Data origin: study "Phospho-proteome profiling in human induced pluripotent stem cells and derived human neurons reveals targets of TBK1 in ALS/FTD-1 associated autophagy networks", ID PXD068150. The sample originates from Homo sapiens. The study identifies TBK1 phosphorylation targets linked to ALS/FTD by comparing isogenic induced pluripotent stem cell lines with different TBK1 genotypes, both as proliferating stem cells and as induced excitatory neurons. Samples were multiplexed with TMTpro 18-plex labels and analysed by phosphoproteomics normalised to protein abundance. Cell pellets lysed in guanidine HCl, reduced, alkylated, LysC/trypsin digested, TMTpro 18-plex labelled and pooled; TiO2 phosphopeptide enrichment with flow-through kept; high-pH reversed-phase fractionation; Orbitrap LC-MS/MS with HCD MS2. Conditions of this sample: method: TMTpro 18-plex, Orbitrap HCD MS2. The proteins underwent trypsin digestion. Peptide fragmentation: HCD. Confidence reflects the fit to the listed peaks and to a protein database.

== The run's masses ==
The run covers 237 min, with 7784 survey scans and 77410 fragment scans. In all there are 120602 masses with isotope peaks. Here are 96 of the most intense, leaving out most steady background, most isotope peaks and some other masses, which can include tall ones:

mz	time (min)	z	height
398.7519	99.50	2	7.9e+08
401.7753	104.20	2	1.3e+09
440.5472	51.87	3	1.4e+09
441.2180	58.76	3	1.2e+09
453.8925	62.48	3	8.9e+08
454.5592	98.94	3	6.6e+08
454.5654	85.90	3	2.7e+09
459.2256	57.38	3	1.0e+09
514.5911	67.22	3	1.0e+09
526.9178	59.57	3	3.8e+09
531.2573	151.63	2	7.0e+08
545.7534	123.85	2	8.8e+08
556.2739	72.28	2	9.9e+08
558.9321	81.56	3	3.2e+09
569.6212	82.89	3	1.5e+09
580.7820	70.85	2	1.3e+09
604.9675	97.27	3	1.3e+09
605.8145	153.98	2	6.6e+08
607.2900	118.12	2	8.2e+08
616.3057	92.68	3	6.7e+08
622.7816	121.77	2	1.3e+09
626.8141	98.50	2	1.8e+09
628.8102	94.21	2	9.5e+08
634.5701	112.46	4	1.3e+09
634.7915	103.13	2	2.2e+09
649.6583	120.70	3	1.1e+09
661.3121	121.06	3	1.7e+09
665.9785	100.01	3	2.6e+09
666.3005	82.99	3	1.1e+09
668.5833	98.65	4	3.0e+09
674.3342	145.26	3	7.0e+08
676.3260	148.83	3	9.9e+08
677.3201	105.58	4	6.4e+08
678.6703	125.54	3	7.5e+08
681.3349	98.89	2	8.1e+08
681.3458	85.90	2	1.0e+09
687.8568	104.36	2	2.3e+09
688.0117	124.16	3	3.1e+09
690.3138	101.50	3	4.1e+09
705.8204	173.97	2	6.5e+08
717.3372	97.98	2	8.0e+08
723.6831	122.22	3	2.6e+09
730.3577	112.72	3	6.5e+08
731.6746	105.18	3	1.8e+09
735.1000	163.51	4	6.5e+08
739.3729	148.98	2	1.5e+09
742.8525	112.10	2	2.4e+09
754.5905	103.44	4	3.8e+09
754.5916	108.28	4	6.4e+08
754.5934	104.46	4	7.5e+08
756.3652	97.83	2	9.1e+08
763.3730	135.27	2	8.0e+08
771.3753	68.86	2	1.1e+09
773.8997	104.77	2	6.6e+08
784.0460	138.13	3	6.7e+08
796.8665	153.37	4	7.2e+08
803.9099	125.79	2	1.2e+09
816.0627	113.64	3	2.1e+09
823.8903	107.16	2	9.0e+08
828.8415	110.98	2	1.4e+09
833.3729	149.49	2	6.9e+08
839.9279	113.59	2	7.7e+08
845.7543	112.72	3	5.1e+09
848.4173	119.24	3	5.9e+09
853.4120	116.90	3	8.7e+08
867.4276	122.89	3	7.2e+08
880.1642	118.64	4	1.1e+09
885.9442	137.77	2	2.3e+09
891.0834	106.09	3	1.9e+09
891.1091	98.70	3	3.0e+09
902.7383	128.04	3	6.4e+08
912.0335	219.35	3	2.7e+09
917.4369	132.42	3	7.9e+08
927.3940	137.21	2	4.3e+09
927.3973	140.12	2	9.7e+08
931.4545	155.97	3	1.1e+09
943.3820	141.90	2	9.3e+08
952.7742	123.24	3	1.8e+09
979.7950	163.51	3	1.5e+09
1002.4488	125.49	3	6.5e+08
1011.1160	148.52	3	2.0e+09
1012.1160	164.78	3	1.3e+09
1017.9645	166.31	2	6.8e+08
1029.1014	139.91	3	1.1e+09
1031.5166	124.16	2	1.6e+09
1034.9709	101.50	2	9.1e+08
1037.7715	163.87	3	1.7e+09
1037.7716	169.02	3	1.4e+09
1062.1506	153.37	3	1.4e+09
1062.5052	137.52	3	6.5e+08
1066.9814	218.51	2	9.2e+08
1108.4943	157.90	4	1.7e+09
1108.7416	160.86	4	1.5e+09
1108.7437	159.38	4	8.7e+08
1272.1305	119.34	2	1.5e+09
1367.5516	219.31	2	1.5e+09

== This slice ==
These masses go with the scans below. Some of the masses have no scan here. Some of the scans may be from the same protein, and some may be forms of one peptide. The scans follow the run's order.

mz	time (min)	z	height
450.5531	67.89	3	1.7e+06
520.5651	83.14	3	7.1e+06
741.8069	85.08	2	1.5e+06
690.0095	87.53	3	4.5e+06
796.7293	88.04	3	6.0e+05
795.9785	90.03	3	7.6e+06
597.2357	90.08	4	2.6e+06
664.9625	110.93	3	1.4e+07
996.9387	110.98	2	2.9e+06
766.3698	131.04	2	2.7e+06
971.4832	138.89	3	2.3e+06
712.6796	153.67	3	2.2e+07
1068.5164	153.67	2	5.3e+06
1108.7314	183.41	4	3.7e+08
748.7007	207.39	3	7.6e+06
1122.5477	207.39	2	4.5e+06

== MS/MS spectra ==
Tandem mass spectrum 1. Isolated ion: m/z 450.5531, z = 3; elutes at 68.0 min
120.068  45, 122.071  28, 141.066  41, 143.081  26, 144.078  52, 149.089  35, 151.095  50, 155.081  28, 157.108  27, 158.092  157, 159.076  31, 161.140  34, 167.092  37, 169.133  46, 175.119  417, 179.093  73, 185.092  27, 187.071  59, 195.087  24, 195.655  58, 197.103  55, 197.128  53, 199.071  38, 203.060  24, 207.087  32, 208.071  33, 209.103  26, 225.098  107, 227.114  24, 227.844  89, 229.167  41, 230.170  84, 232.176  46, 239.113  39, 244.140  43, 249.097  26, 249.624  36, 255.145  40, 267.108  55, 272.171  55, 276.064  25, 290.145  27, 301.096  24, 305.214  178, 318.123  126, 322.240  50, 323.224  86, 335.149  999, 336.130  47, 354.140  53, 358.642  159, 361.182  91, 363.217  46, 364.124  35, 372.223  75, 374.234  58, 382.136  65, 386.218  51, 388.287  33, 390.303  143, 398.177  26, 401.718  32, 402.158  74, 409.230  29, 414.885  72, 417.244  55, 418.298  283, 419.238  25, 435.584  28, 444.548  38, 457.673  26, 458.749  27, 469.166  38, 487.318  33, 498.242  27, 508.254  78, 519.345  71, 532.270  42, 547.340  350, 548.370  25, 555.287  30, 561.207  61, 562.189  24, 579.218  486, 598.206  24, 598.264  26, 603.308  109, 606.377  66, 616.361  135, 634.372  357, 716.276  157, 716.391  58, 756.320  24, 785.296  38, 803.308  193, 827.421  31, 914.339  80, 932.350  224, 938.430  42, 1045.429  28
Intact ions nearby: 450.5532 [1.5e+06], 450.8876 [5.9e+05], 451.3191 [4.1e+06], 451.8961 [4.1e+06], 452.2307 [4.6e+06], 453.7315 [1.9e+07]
Peak assignments:
| m/z | ion |
|---|---|
| 335.15 | y2 |
| 579.22 | y4 |
| 175.12 | y1 |
| 634.37 | b3 |
| 547.34 | b2 |
| 418.30 | b1 |
| 932.35 | y7 |
| 803.31 | y6 |
| 305.21 | cleaved tag |
| 358.64 | y5(2+) |
| 716.28 | y5 |
| 158.09 | y1-NH3 |
| 390.30 | a1 |
| 616.36 | b3-H2O |
| 318.12 | y2-NH3 |
| 225.10 | internal SH |
| 914.34 | y7-H2O |
| 508.25 | b6(2+) |
| 402.16 | y6(2+) |
| 519.35 | a2 |
| 606.38 | a3 |
| 382.14 | internal HED |
| 561.21 | y4-H2O |
| 267.11 | internal HE |
| 197.10 | internal SH-CO |
| 354.14 | internal ESH |
| 386.22 | b4(2+) |
| 336.13 | internal ESH-H2O |
| 239.11 | internal HE-CO |
| 785.30 | y6-H2O |
| 444.55 | parent-H2O(3+) |
| 469.17 | internal SHED |
| 364.12 | internal HED-H2O |
| 207.09 | internal SH-H2O |
| 157.11 | y1-H2O |
| 457.67 | y7-H2O(2+) |
| 249.10 | internal HE-H2O |
| 276.06 | internal DC(cam) |
| 562.19 | y4-NH3 |
Best match: (tmtpro)-IESHEDC(cam)R, 99%

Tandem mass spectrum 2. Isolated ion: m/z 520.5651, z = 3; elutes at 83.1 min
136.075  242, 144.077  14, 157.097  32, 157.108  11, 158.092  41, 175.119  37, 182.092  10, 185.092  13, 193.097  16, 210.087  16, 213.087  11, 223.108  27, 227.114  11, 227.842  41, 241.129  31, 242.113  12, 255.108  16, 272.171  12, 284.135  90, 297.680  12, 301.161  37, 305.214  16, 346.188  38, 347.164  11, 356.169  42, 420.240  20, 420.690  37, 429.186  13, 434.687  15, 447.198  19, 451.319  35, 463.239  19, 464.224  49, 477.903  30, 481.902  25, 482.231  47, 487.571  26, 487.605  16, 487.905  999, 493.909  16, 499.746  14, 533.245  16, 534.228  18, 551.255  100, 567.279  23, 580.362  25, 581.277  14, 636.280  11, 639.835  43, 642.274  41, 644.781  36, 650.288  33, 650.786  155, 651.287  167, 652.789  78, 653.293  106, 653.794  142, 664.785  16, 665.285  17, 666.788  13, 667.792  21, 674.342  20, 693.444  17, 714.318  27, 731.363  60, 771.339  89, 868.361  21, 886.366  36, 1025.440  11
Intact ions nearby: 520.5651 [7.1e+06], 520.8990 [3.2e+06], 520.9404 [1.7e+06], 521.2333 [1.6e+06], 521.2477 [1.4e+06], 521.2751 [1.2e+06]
Peak assignments:
| m/z | ion |
|---|---|
| 487.91 | parent-H3PO4(3+) |
| 136.08 | imm. Y |
| 551.26 | y5-H3PO4 |
| 771.34 | y7-H3PO4 |
| 731.36 | b4-NH3 |
| 464.22 | y4-H3PO4 |
| 158.09 | y1-NH3 |
| 346.19 | b3(2+) |
| 175.12 | y1 |
| 301.16 | y3-H3PO4 |
| 886.37 | y8-H3PO4 |
| 714.32 | y6-H3PO4 |
| 420.24 | b1 |
| 674.34 | b3-NH3 |
| 305.21 | cleaved tag |
| 499.75 | b6(2+) |
| 581.28 | b7(2+) |
| 157.11 | y1-H2O |
Best match: (tmtpro)-DRDGYSYGS(ph)R, 98%

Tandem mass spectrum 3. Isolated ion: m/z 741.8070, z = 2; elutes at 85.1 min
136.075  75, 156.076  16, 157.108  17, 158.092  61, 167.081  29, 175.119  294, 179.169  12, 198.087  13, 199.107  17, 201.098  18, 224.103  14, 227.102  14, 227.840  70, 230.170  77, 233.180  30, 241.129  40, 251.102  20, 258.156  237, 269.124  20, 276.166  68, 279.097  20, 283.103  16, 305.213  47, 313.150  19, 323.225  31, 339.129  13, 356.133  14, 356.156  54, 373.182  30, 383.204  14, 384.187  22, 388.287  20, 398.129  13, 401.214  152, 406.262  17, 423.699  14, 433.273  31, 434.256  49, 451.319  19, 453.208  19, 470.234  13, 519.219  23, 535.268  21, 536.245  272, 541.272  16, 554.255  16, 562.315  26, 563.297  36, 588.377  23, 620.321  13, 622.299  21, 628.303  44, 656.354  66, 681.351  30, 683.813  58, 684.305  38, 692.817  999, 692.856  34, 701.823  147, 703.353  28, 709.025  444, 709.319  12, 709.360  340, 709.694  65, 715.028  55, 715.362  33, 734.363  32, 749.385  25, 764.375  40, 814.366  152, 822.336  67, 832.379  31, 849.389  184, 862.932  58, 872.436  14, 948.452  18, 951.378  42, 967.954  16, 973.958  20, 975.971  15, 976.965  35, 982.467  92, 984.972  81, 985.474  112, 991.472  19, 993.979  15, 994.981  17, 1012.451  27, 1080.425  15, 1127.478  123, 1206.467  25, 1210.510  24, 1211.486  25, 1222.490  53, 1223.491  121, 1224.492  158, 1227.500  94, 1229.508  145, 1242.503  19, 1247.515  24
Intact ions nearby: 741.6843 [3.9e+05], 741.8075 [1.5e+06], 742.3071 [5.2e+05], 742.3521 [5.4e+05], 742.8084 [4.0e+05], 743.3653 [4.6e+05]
Peak assignments:
| m/z | ion |
|---|---|
| 692.82 | parent-H3PO4(2+) |
| 175.12 | y1 |
| 536.25 | y4-H3PO4 |
| 258.16 | y2-H3PO4 |
| 849.39 | b5 |
| 1127.48 | b7 |
| 136.08 | imm. Y |
| 822.34 | y7-H3PO4 |
| 158.09 | y1-NH3 |
| 434.26 | b1 |
| 305.21 | cleaved tag |
| 951.38 | y8-H3PO4 |
| 563.30 | b2 |
| 734.36 | b4 |
| 373.18 | y3-H3PO4 |
| 1012.45 | b6 |
| 1210.51 | b8-H3PO4 |
| 251.10 | internal DY-CO |
| 279.10 | internal DY |
| 406.26 | a1 |
| 157.11 | y1-H2O |
| 356.13 | y2 |
| 620.32 | b3 |
Best match: (tmtpro)-EEGNDYDT(ph)R, 99%

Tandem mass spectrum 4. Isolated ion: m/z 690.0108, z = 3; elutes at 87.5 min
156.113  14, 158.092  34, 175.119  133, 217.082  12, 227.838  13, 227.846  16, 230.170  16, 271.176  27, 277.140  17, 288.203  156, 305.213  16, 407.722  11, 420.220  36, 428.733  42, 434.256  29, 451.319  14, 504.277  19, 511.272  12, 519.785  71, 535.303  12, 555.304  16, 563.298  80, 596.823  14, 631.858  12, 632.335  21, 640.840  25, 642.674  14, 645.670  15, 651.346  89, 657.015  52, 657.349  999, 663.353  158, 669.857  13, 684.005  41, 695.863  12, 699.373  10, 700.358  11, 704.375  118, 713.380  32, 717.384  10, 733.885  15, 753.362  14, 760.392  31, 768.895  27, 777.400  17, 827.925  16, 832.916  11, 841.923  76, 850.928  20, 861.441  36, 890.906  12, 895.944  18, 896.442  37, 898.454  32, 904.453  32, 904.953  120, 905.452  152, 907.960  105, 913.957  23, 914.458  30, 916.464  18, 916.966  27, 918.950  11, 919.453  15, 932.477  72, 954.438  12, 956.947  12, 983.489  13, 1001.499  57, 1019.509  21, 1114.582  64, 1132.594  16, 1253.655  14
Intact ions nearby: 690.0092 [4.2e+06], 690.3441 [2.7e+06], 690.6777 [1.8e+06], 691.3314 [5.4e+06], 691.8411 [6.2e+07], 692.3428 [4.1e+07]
Peak assignments:
| m/z | ion |
|---|---|
| 657.35 | parent-H3PO4(3+) |
| 288.20 | y2 |
| 175.12 | y1 |
| 704.38 | y12-H3PO4(2+) |
| 563.30 | b2 |
| 841.92 | b12-H3PO4(2+) |
| 932.48 | y8 |
| 519.79 | b6-H3PO4(2+) |
| 1114.58 | y10-H3PO4 |
| 1001.50 | y9-H3PO4 |
| 428.73 | b4(2+) |
| 684.01 | parent-H2O(3+) |
| 420.22 | b4-NH3(2+) |
| 861.44 | y7 |
| 158.09 | y1-NH3 |
| 760.39 | y6 |
| 434.26 | b1 |
| 271.18 | y2-NH3 |
| 768.90 | y13-H3PO4(2+) |
| 632.34 | y5 |
| 504.28 | y4 |
| 777.40 | b11-H3PO4(2+) |
| 555.30 | b7-H3PO4(2+) |
| 305.21 | cleaved tag |
| 733.89 | b10-H3PO4(2+) |
| 753.36 | y12(2+) |
| 669.86 | b9-H3PO4(2+) |
| 890.91 | b12(2+) |
| 217.08 | internal SE |
| 535.30 | a2 |
| 700.36 | b3 |
Best match: (tmtpro)-EEHRLS(ph)ATQQSELR, 99%

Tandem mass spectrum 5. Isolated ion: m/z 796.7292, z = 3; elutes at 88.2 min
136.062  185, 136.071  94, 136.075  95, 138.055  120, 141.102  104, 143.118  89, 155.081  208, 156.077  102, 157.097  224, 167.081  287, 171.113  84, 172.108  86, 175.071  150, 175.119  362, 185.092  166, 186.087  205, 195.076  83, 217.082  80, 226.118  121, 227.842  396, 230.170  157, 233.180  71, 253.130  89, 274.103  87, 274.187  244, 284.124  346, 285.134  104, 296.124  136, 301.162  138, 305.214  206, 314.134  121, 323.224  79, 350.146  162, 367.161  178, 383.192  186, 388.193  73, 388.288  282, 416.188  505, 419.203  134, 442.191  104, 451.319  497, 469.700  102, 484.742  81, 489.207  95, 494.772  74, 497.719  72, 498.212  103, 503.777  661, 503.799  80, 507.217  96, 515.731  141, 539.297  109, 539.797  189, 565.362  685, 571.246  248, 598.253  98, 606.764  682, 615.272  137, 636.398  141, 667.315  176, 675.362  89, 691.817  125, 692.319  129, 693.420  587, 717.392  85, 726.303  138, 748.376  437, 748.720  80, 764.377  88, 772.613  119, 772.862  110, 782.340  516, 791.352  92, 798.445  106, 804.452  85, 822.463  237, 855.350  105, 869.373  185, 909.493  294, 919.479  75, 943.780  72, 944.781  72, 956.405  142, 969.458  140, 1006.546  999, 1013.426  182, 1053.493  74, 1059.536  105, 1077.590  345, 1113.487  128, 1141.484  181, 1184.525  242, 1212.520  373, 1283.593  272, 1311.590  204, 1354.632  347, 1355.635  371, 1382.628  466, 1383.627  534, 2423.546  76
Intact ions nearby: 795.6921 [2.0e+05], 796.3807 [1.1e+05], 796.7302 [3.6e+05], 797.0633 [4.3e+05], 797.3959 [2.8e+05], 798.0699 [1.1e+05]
Peak assignments:
| m/z | ion |
|---|---|
| 1006.55 | y7 |
| 565.36 | y2 |
| 606.76 | b13(2+) |
| 503.78 | y7(2+) |
| 693.42 | y4 |
| 1383.63 | b15 isotope |
| 782.34 | b8 |
| 416.19 | b4 |
| 451.32 | y1 |
| 1382.63 | b15 |
| 1212.52 | b13 |
| 1355.64 | a15 isotope |
| 1354.63 | a15 |
| 1077.59 | y8 |
| 909.49 | y6 |
| 167.08 | internal PS-H2O |
| 1283.59 | a14 |
| 571.25 | b12(2+) |
| 1184.53 | a13 |
| 822.46 | y5 |
| 157.10 | internal PS-CO |
| 155.08 | internal PG |
| 305.21 | cleaved tag |
| 186.09 | internal GQ |
| 1311.59 | b14 |
| 869.37 | b9 |
| 1013.43 | b11 |
| 1141.48 | b12 |
| 367.16 | internal PPGD |
| 667.32 | b7 |
| 185.09 | internal PS |
| 175.07 | a2 |
| 956.41 | b10 |
| 636.40 | y3 |
| 301.16 | internal SGR |
| 296.12 | internal PSE-H2O |
| 692.32 | b15(2+) isotope |
| 1113.49 | a12 |
| 691.82 | b15(2+) |
| 314.13 | internal PSE |
| 539.30 | y8(2+) |
| 442.19 | internal PSEGA |
| 498.21 | b11-H2O(2+) |
| 469.70 | b10-H2O(2+) |
| 598.25 | b13-NH3(2+) |
| 507.22 | b11(2+) |
| 143.12 | internal AV-CO |
| 274.10 | internal SEG |
| 804.45 | y5-H2O |
| 171.11 | internal AV |
| 217.08 | internal SE |
| 494.77 | y7-H2O(2+) |
| 388.19 | a4 |
Best match: DSGRPPGDSSGQAVAPSEGANK(tmtpro), 99%

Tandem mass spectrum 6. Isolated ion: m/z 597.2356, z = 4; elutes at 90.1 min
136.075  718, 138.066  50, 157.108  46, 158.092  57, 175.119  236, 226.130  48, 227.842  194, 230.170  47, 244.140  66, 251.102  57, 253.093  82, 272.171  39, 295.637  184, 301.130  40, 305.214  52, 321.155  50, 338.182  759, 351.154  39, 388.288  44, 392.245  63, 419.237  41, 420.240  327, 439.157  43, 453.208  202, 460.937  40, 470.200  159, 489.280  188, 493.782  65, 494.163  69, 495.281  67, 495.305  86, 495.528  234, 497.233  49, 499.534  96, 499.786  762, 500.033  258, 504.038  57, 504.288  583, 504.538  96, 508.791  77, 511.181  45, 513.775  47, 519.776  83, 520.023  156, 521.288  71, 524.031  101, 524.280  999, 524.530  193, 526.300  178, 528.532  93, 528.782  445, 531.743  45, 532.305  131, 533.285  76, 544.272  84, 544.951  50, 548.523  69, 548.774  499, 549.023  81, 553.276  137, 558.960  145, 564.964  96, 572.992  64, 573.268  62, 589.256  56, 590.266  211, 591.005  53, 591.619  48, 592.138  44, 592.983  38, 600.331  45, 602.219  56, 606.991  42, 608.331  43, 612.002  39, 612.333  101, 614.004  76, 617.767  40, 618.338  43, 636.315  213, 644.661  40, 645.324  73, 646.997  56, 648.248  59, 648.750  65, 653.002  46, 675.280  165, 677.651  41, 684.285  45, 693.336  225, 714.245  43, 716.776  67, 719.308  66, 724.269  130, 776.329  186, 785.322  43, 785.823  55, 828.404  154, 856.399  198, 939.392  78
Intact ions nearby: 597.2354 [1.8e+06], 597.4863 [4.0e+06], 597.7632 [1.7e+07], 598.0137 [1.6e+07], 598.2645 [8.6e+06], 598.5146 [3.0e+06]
Peak assignments:
| m/z | ion |
|---|---|
| 338.18 | y2 |
| 136.08 | imm. Y |
| 175.12 | y1 |
| 693.34 | b4 |
| 636.32 | b3 |
| 590.27 | y4 |
| 453.21 | y3 |
| 856.40 | b5 |
| 776.33 | y6 |
| 295.64 | y4(2+) |
| 675.28 | b10-H3PO4(2+) |
| 470.20 | y7(2+) |
| 828.40 | a5 |
| 724.27 | b10(2+) |
| 939.39 | y7 |
| 521.29 | b2 |
| 716.78 | y12-H3PO4(2+) |
| 719.31 | y5 |
| 648.75 | y11-H3PO4(2+) isotope |
| 392.25 | b1 |
| 648.25 | y11-H3PO4(2+) |
| 158.09 | y1-NH3 |
| 589.26 | b8-H3PO4(2+) |
| 785.82 | b12-H3PO4(2+) isotope |
| 305.21 | cleaved tag |
| 321.16 | y2-NH3 |
| 497.23 | b6(2+) |
| 157.11 | y1-H2O |
| 531.74 | b7-H3PO4(2+) |
| 439.16 | internal GEHD |
| 785.32 | b12-H3PO4(2+) |
| 617.77 | b9-H3PO4(2+) |
| 351.15 | y5-H2O(2+) |
| 592.98 | parent-NH3(4+) |
Best match: (tmtpro)-SEDGYHS(ph)DGDYGEHDYR, 99%

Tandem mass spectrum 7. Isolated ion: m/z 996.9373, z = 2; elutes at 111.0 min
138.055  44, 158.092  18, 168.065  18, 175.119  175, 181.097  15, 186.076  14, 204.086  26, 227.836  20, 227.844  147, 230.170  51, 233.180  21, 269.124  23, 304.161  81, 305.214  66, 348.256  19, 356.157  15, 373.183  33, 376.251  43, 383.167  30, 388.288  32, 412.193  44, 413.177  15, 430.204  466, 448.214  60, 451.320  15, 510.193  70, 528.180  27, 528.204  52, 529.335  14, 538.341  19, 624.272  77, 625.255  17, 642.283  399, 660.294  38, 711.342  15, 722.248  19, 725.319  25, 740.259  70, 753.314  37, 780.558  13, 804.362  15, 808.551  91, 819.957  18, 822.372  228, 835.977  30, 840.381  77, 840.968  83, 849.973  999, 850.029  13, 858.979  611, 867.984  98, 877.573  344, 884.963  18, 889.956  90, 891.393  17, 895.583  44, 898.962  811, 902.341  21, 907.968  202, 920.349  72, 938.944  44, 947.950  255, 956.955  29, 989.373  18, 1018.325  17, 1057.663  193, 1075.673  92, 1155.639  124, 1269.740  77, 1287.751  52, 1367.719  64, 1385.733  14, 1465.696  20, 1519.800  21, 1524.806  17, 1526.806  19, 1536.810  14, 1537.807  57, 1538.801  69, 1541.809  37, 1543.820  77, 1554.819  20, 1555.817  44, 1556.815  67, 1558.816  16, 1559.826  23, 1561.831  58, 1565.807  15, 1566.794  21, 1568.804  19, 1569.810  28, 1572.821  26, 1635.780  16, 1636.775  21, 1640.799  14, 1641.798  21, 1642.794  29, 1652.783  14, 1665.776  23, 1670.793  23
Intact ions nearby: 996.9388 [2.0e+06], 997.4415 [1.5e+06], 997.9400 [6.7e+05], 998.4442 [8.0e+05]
Peak assignments:
| m/z | ion |
|---|---|
| 430.20 | y4-H3PO4 |
| 642.28 | y6-H3PO4 |
| 877.57 | b3-H3PO4 |
| 947.95 | parent-H3PO4(2+) |
| 175.12 | y1 |
| 1155.64 | b5-H3PO4 |
| 808.55 | b2 |
| 304.16 | y2 |
| 920.35 | y8-H3PO4 |
| 740.26 | y6 |
| 305.21 | cleaved tag |
| 1367.72 | b7-H3PO4 |
| 376.25 | b1 |
| 373.18 | y3-H3PO4 |
| 528.18 | y4 |
| 1465.70 | b7 |
| 722.25 | y6-H2O |
| 348.26 | a1 |
| 158.09 | y1-NH3 |
| 1018.33 | y8 |
| 780.56 | a2 |
Best match: (tmtpro)-AK(tmtpro)S(ph)PT(ph)PDGS(ph)ER, 99%

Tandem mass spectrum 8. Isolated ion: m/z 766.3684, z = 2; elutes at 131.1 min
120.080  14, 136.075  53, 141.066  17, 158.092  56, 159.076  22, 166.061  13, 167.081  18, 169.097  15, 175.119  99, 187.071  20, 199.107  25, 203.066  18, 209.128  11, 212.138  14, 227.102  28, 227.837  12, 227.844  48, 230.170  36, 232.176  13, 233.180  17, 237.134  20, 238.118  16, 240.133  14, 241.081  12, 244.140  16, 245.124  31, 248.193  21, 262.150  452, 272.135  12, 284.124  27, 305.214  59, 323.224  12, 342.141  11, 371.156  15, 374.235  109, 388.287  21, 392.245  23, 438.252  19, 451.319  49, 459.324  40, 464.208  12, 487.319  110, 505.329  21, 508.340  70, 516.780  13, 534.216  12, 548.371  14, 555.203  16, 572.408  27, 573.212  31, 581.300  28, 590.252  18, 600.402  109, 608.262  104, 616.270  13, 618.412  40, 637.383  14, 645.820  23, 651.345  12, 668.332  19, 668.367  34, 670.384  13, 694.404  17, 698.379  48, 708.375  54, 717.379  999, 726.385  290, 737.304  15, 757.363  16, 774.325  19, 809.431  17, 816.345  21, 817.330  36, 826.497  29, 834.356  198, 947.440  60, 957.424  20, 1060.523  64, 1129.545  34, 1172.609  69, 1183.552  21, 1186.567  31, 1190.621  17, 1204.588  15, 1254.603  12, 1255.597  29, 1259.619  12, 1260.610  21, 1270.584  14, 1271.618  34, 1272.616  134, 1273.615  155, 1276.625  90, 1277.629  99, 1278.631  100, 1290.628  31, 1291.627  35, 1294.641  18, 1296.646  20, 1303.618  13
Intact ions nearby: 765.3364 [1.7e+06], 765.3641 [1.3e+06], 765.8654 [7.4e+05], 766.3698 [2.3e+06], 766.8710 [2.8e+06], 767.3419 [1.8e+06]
Peak assignments:
| m/z | ion |
|---|---|
| 717.38 | parent-H3PO4(2+) |
| 262.15 | y2 |
| 834.36 | y8 |
| 487.32 | b2-H3PO4 |
| 600.40 | b3-H3PO4 |
| 608.26 | y6 |
| 175.12 | y1 |
| 1172.61 | b9-H3PO4 |
| 1060.52 | y10 |
| 947.44 | y9 |
| 305.21 | cleaved tag |
| 158.09 | y1-NH3 |
| 698.38 | b3 |
| 817.33 | y8-NH3 |
| 573.21 | internal PEGSSD |
| 245.12 | y2-NH3 |
| 826.50 | b5-H3PO4 |
| 227.10 | internal PE |
| 284.12 | internal PEG |
| 199.11 | internal PE-CO |
| 159.08 | internal EG-CO |
| 816.35 | y8-H2O |
| 187.07 | internal EG |
| 203.07 | internal SD |
| 590.25 | y6-H2O |
| 757.36 | parent-H2O(2+) |
| 244.14 | y2-H2O |
| 371.16 | internal PEGS |
| 737.30 | y7 |
| 1270.58 | b9 |
| 670.38 | a3 |
| 464.21 | y4 |
| 534.22 | y5-NH3 |
Best match: (tmtpro)-S(ph)ILPEGSSDSR, 99%

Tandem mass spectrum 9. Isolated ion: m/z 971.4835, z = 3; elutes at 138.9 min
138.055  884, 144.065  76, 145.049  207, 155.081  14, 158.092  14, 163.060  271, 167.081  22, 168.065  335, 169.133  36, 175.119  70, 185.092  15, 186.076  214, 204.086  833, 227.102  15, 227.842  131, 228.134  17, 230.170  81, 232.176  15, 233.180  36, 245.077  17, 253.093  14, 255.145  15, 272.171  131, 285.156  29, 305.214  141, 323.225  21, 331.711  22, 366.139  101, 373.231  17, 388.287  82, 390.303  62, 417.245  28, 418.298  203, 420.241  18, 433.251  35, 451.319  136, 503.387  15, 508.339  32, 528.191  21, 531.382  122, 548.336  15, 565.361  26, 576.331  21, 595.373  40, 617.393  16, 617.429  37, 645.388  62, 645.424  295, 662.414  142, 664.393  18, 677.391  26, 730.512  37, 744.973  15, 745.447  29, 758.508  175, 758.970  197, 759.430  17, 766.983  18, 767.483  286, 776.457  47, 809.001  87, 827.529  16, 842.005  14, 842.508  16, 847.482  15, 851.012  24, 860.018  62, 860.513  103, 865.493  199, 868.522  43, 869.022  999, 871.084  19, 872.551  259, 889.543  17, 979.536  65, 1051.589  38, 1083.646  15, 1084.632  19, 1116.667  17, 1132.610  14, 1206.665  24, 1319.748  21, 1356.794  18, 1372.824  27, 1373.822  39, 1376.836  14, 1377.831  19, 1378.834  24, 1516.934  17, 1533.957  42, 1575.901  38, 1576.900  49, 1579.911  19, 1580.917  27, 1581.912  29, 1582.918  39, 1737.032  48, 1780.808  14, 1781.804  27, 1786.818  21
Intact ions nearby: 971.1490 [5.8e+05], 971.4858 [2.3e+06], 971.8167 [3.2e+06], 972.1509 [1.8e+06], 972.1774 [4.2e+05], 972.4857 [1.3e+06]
Peak assignments:
| m/z | ion |
|---|---|
| 869.02 | Y1(2+) |
| 138.06 | ox HexNAc fragment |
| 204.09 | ox HexNAc |
| 168.07 | ox HexNAc-2H2O |
| 645.42 | b3 |
| 767.48 | Y0(2+) |
| 872.55 | b5 |
| 186.08 | ox HexNAc-H2O |
| 418.30 | b1 |
| 758.51 | b4 |
| 662.41 | y3 |
| 305.21 | cleaved tag |
| 451.32 | y1 |
| 531.38 | b2 |
| 366.14 | ox HexHexNAc |
| 144.07 | ox HexNAc fragment |
| 645.39 | y3-NH3 |
| 390.30 | a1 |
| 1737.03 | Y1 |
| 776.46 | y4 |
| 1533.96 | Y0 |
| 1051.59 | Y3(2+) |
| 730.51 | a4 |
| 617.43 | a3 |
| 565.36 | y2 |
| 331.71 | y3(2+) |
| 528.19 | ox Hex2HexNAc |
| 228.13 | internal LN |
| 889.54 | y5 |
| 1116.67 | y7 |
| 759.43 | y4-NH3 |
| 548.34 | y2-NH3 |
| 1083.65 | b7 |
| 503.39 | a2 |
| 1132.61 | Y4(2+) |
Best match: (tmtpro)-LLNINPN(HexNAc2Hex6)K(tmtpro), 90%

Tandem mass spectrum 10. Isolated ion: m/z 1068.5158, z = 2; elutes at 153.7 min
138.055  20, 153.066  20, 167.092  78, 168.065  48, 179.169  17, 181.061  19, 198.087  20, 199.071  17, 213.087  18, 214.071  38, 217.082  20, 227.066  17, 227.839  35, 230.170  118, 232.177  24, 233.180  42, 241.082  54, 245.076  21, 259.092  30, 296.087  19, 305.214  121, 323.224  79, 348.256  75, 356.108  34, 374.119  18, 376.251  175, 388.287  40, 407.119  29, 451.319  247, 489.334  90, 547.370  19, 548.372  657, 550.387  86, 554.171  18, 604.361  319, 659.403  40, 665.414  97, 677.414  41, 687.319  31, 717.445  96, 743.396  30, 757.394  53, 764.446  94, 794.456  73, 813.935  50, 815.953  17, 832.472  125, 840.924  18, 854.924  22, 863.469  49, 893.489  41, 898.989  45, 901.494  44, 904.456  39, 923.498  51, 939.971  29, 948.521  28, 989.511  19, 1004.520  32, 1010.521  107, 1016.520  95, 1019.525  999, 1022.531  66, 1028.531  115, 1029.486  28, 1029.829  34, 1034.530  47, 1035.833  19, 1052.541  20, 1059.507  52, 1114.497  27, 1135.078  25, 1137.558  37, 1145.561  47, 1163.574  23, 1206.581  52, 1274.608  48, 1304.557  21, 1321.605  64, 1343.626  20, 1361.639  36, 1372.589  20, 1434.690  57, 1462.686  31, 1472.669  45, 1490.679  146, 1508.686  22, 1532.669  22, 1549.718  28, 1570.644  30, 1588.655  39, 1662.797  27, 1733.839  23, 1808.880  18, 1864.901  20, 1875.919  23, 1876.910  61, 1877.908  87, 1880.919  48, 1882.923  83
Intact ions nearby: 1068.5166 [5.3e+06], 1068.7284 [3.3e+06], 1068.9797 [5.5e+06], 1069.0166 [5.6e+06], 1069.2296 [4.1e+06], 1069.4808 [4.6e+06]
Peak assignments:
| m/z | ion |
|---|---|
| 1019.53 | parent-H3PO4(2+) |
| 548.37 | y2 |
| 604.36 | b3 |
| 451.32 | y1 |
| 376.25 | b1 |
| 1490.68 | b11-H3PO4 |
| 832.47 | b5 |
| 305.21 | cleaved tag |
| 717.45 | b4 |
| 1016.52 | b7-H3PO4 |
| 764.45 | y4 |
| 489.33 | b2 |
| 348.26 | a1 |
| 1022.53 | y6 |
| 1321.61 | y9-H3PO4 |
| 1434.69 | y10-H3PO4 |
| 241.08 | internal EE-H2O |
| 1206.58 | y8-H3PO4 |
| 1059.51 | parent-H2O(2+) |
| 1274.61 | b9-H3PO4 |
| 1145.56 | b8-H3PO4 |
| 901.49 | b6-H3PO4 |
| 893.49 | y5 |
| 677.41 | y3 |
| 659.40 | y3-H2O |
| 1588.66 | b11 |
| 1137.56 | y7 |
| 1361.64 | b10-H3PO4 |
| 356.11 | internal DEE-H2O |
| 1004.52 | y6-H2O |
| 1570.64 | b11-H2O |
| 259.09 | internal EE |
| 1549.72 | y11-H3PO4 |
| 1662.80 | y12-H3PO4 |
| 1114.50 | b7 |
| 1532.67 | y10 |
| 245.08 | internal DE |
| 1304.56 | y8 |
| 1372.59 | b9 |
| 217.08 | internal ES |
| 374.12 | internal DEE |
| 199.07 | internal ES-H2O |
| 227.07 | internal DE-H2O |
Best match: (tmtpro)-ALDIDS(ph)DEESEPK(tmtpro), 99%

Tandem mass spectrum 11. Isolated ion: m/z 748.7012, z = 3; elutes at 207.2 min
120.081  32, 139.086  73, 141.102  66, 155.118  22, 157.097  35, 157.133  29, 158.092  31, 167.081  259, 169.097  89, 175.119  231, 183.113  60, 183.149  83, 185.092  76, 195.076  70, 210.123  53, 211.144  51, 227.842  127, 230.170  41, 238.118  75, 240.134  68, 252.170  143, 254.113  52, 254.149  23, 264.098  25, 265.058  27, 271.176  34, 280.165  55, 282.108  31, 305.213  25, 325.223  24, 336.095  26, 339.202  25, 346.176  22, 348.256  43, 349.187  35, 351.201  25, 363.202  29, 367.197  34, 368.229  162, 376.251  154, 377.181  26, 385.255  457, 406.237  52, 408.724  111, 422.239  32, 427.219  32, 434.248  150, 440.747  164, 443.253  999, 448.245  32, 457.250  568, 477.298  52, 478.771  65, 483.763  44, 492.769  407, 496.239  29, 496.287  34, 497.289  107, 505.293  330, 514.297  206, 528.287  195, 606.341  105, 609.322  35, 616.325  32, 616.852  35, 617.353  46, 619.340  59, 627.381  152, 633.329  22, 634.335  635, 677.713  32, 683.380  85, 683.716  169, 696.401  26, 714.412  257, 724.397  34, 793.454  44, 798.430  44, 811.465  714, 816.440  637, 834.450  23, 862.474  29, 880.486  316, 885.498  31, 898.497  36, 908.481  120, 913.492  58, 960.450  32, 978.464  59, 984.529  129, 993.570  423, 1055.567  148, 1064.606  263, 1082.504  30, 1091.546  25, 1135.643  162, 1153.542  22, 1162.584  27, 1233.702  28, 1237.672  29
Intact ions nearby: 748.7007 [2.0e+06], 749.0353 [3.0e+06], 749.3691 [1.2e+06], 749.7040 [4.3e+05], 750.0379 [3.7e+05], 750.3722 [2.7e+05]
Peak assignments:
| m/z | ion |
|---|---|
| 811.47 | y7 |
| 816.44 | b5-H3PO4 |
| 634.34 | b3 |
| 385.26 | y3 |
| 993.57 | y9-H3PO4 |
| 505.29 | b2 |
| 880.49 | y8-H3PO4 |
| 1064.61 | y10-H3PO4 |
| 167.08 | internal PS-H2O |
| 714.41 | y6 |
| 175.12 | y1 |
| 514.30 | y4 |
| 440.75 | y8-H3PO4(2+) |
| 368.23 | y3-NH3 |
| 1135.64 | y11-H3PO4 |
| 376.25 | b1 |
| 627.38 | y5 |
| 1055.57 | b8-H3PO4 |
| 984.53 | b7-H3PO4 |
| 497.29 | y9-H3PO4(2+) |
| 606.34 | a3 |
| 169.10 | internal PA |
| 183.15 | internal PI-CO |
| 185.09 | internal PS |
| 240.13 | internal PAA |
| 141.10 | internal PA-CO |
| 978.46 | y8 |
| 913.49 | b6-H3PO4 |
| 406.24 | y7(2+) |
| 477.30 | a2 |
| 211.14 | internal PI |
| 617.35 | y12-H3PO4(2+) isotope |
| 793.45 | y7-H2O |
| 348.26 | a1 |
| 157.10 | internal PS-CO |
| 616.85 | y12-H3PO4(2+) |
| 271.18 | y2-NH3 |
| 496.29 | y4-H2O |
| 616.33 | b3-H2O |
| 960.45 | y8-H2O |
| 427.22 | internal PSLE |
| 158.09 | y1-NH3 |
| 1082.50 | b7 |
| 265.06 | internal S(ph)P |
| 1162.58 | y10 |
| 336.10 | internal S(ph)PA |
| 696.40 | y6-H2O |
| 305.21 | cleaved tag |
| 1091.55 | y9 |
| 1153.54 | b8 |
Best match: (tmtpro)-AEELS(ph)PAALS(ph)PSLEPIR, 99%

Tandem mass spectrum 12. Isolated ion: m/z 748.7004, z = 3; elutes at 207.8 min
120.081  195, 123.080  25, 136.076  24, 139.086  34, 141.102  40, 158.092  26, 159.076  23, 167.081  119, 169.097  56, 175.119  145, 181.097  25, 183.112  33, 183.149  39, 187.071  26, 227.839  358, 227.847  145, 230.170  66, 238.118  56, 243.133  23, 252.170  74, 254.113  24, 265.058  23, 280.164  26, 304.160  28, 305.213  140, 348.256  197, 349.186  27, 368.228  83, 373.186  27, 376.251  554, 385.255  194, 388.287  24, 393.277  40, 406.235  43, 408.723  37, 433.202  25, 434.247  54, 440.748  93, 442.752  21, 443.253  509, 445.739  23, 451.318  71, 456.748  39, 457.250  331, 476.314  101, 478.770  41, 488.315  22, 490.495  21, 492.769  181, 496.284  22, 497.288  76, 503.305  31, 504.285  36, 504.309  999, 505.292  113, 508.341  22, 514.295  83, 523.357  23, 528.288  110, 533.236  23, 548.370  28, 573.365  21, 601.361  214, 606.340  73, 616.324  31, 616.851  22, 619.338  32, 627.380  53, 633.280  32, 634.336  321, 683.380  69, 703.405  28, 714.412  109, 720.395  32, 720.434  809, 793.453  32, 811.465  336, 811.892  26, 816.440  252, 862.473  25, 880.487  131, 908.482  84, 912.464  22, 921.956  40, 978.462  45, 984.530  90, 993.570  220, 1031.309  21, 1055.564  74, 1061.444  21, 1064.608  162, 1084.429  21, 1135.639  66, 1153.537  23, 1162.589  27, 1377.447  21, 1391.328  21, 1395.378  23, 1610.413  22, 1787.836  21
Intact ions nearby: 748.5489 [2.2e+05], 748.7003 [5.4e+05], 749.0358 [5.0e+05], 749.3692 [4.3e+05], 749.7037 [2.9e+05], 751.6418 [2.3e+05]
The same precursor as scan 11. Shared peaks include that scan's y3, y4, y5, y6, y7, y7(2+), y8 and y10.
Peak assignments:
| m/z | ion |
|---|---|
| 376.25 | b1 |
| 811.47 | y7 |
| 634.34 | b3 |
| 816.44 | b5-H3PO4 |
| 993.57 | y9-H3PO4 |
| 348.26 | a1 |
| 385.26 | y3 |
| 1064.61 | y10-H3PO4 |
| 175.12 | y1 |
| 305.21 | cleaved tag |
| 880.49 | y8-H3PO4 |
| 505.29 | b2 |
| 714.41 | y6 |
| 440.75 | y8-H3PO4(2+) |
| 984.53 | b7-H3PO4 |
| 514.30 | y4 |
| 368.23 | y3-NH3 |
| 497.29 | y9-H3PO4(2+) |
| 1055.56 | b8-H3PO4 |
| 606.34 | a3 |
| 1135.64 | y11-H3PO4 |
| 627.38 | y5 |
| 978.46 | y8 |
| 406.24 | y7(2+) |
| 793.45 | y7-H2O |
| 616.32 | b3-H2O |
| 1162.59 | y10 |
| 158.09 | y1-NH3 |
| 1153.54 | b8 |
| 496.28 | y4-H2O |
| 616.85 | y12-H3PO4(2+) |
Best match: (tmtpro)-AEELS(ph)PAALS(ph)PSLEPIR, 99%

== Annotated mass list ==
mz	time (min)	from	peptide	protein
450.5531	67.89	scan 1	(tmtpro)-IESHEDC(cam)R	ARHGEF26
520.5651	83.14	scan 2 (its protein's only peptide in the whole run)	(tmtpro)-DRDGYSYGS(ph)R	SRSF6 (rests on one peptide)
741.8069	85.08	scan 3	(tmtpro)-EEGNDYDT(ph)R	YTHDC1
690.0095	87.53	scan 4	(tmtpro)-EEHRLS(ph)ATQQSELR	ARHGEF5 (or a close relative)
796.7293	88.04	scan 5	DSGRPPGDSSGQAVAPSEGANK(tmtpro)	ARHGEF5
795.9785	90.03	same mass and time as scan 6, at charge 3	(tmtpro)-SEDGYHS(ph)DGDYGEHDYR	RBM5
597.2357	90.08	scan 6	(tmtpro)-SEDGYHS(ph)DGDYGEHDYR	RBM5
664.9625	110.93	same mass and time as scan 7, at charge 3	(tmtpro)-AK(tmtpro)S(ph)PT(ph)PDGS(ph)ER	YTHDC1
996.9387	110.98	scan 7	(tmtpro)-AK(tmtpro)S(ph)PT(ph)PDGS(ph)ER	YTHDC1
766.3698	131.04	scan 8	(tmtpro)-S(ph)ILPEGSSDSR	ARHGEF5
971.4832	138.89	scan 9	(tmtpro)-LLNINPN(HexNAc2Hex6)K(tmtpro)	LAMP1
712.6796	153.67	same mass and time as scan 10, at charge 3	(tmtpro)-ALDIDS(ph)DEESEPK(tmtpro)	ARHGEF26
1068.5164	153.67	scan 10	(tmtpro)-ALDIDS(ph)DEESEPK(tmtpro)	ARHGEF26
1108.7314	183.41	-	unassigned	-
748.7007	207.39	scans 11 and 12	(tmtpro)-AEELS(ph)PAALS(ph)PSLEPIR	ARHGEF5
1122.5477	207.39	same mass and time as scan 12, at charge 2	(tmtpro)-AEELS(ph)PAALS(ph)PSLEPIR	ARHGEF5

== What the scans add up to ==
- Scans 1 and 10: 2 peptides of Rho guanine nucleotide exchange factor 26 (ARHGEF26, Q96DR7). These scans cover residues 387-399 and 560-567 of its 871 residues.
- Scans 3 and 7: 2 peptides of YTH domain-containing protein 1 (YTHDC1, Q96MU7). These scans cover residues 144-154 and 259-267 of its 727 residues.
- Scans 4, 5, 8, 11 and 12: 4 peptides of Rho guanine nucleotide exchange factor 5 (ARHGEF5, Q12774). These scans cover residues 52-65, 441-457, 1010-1031 and 1044-1054 of its 1597 residues. 1 of the peptides could also come from a close relative.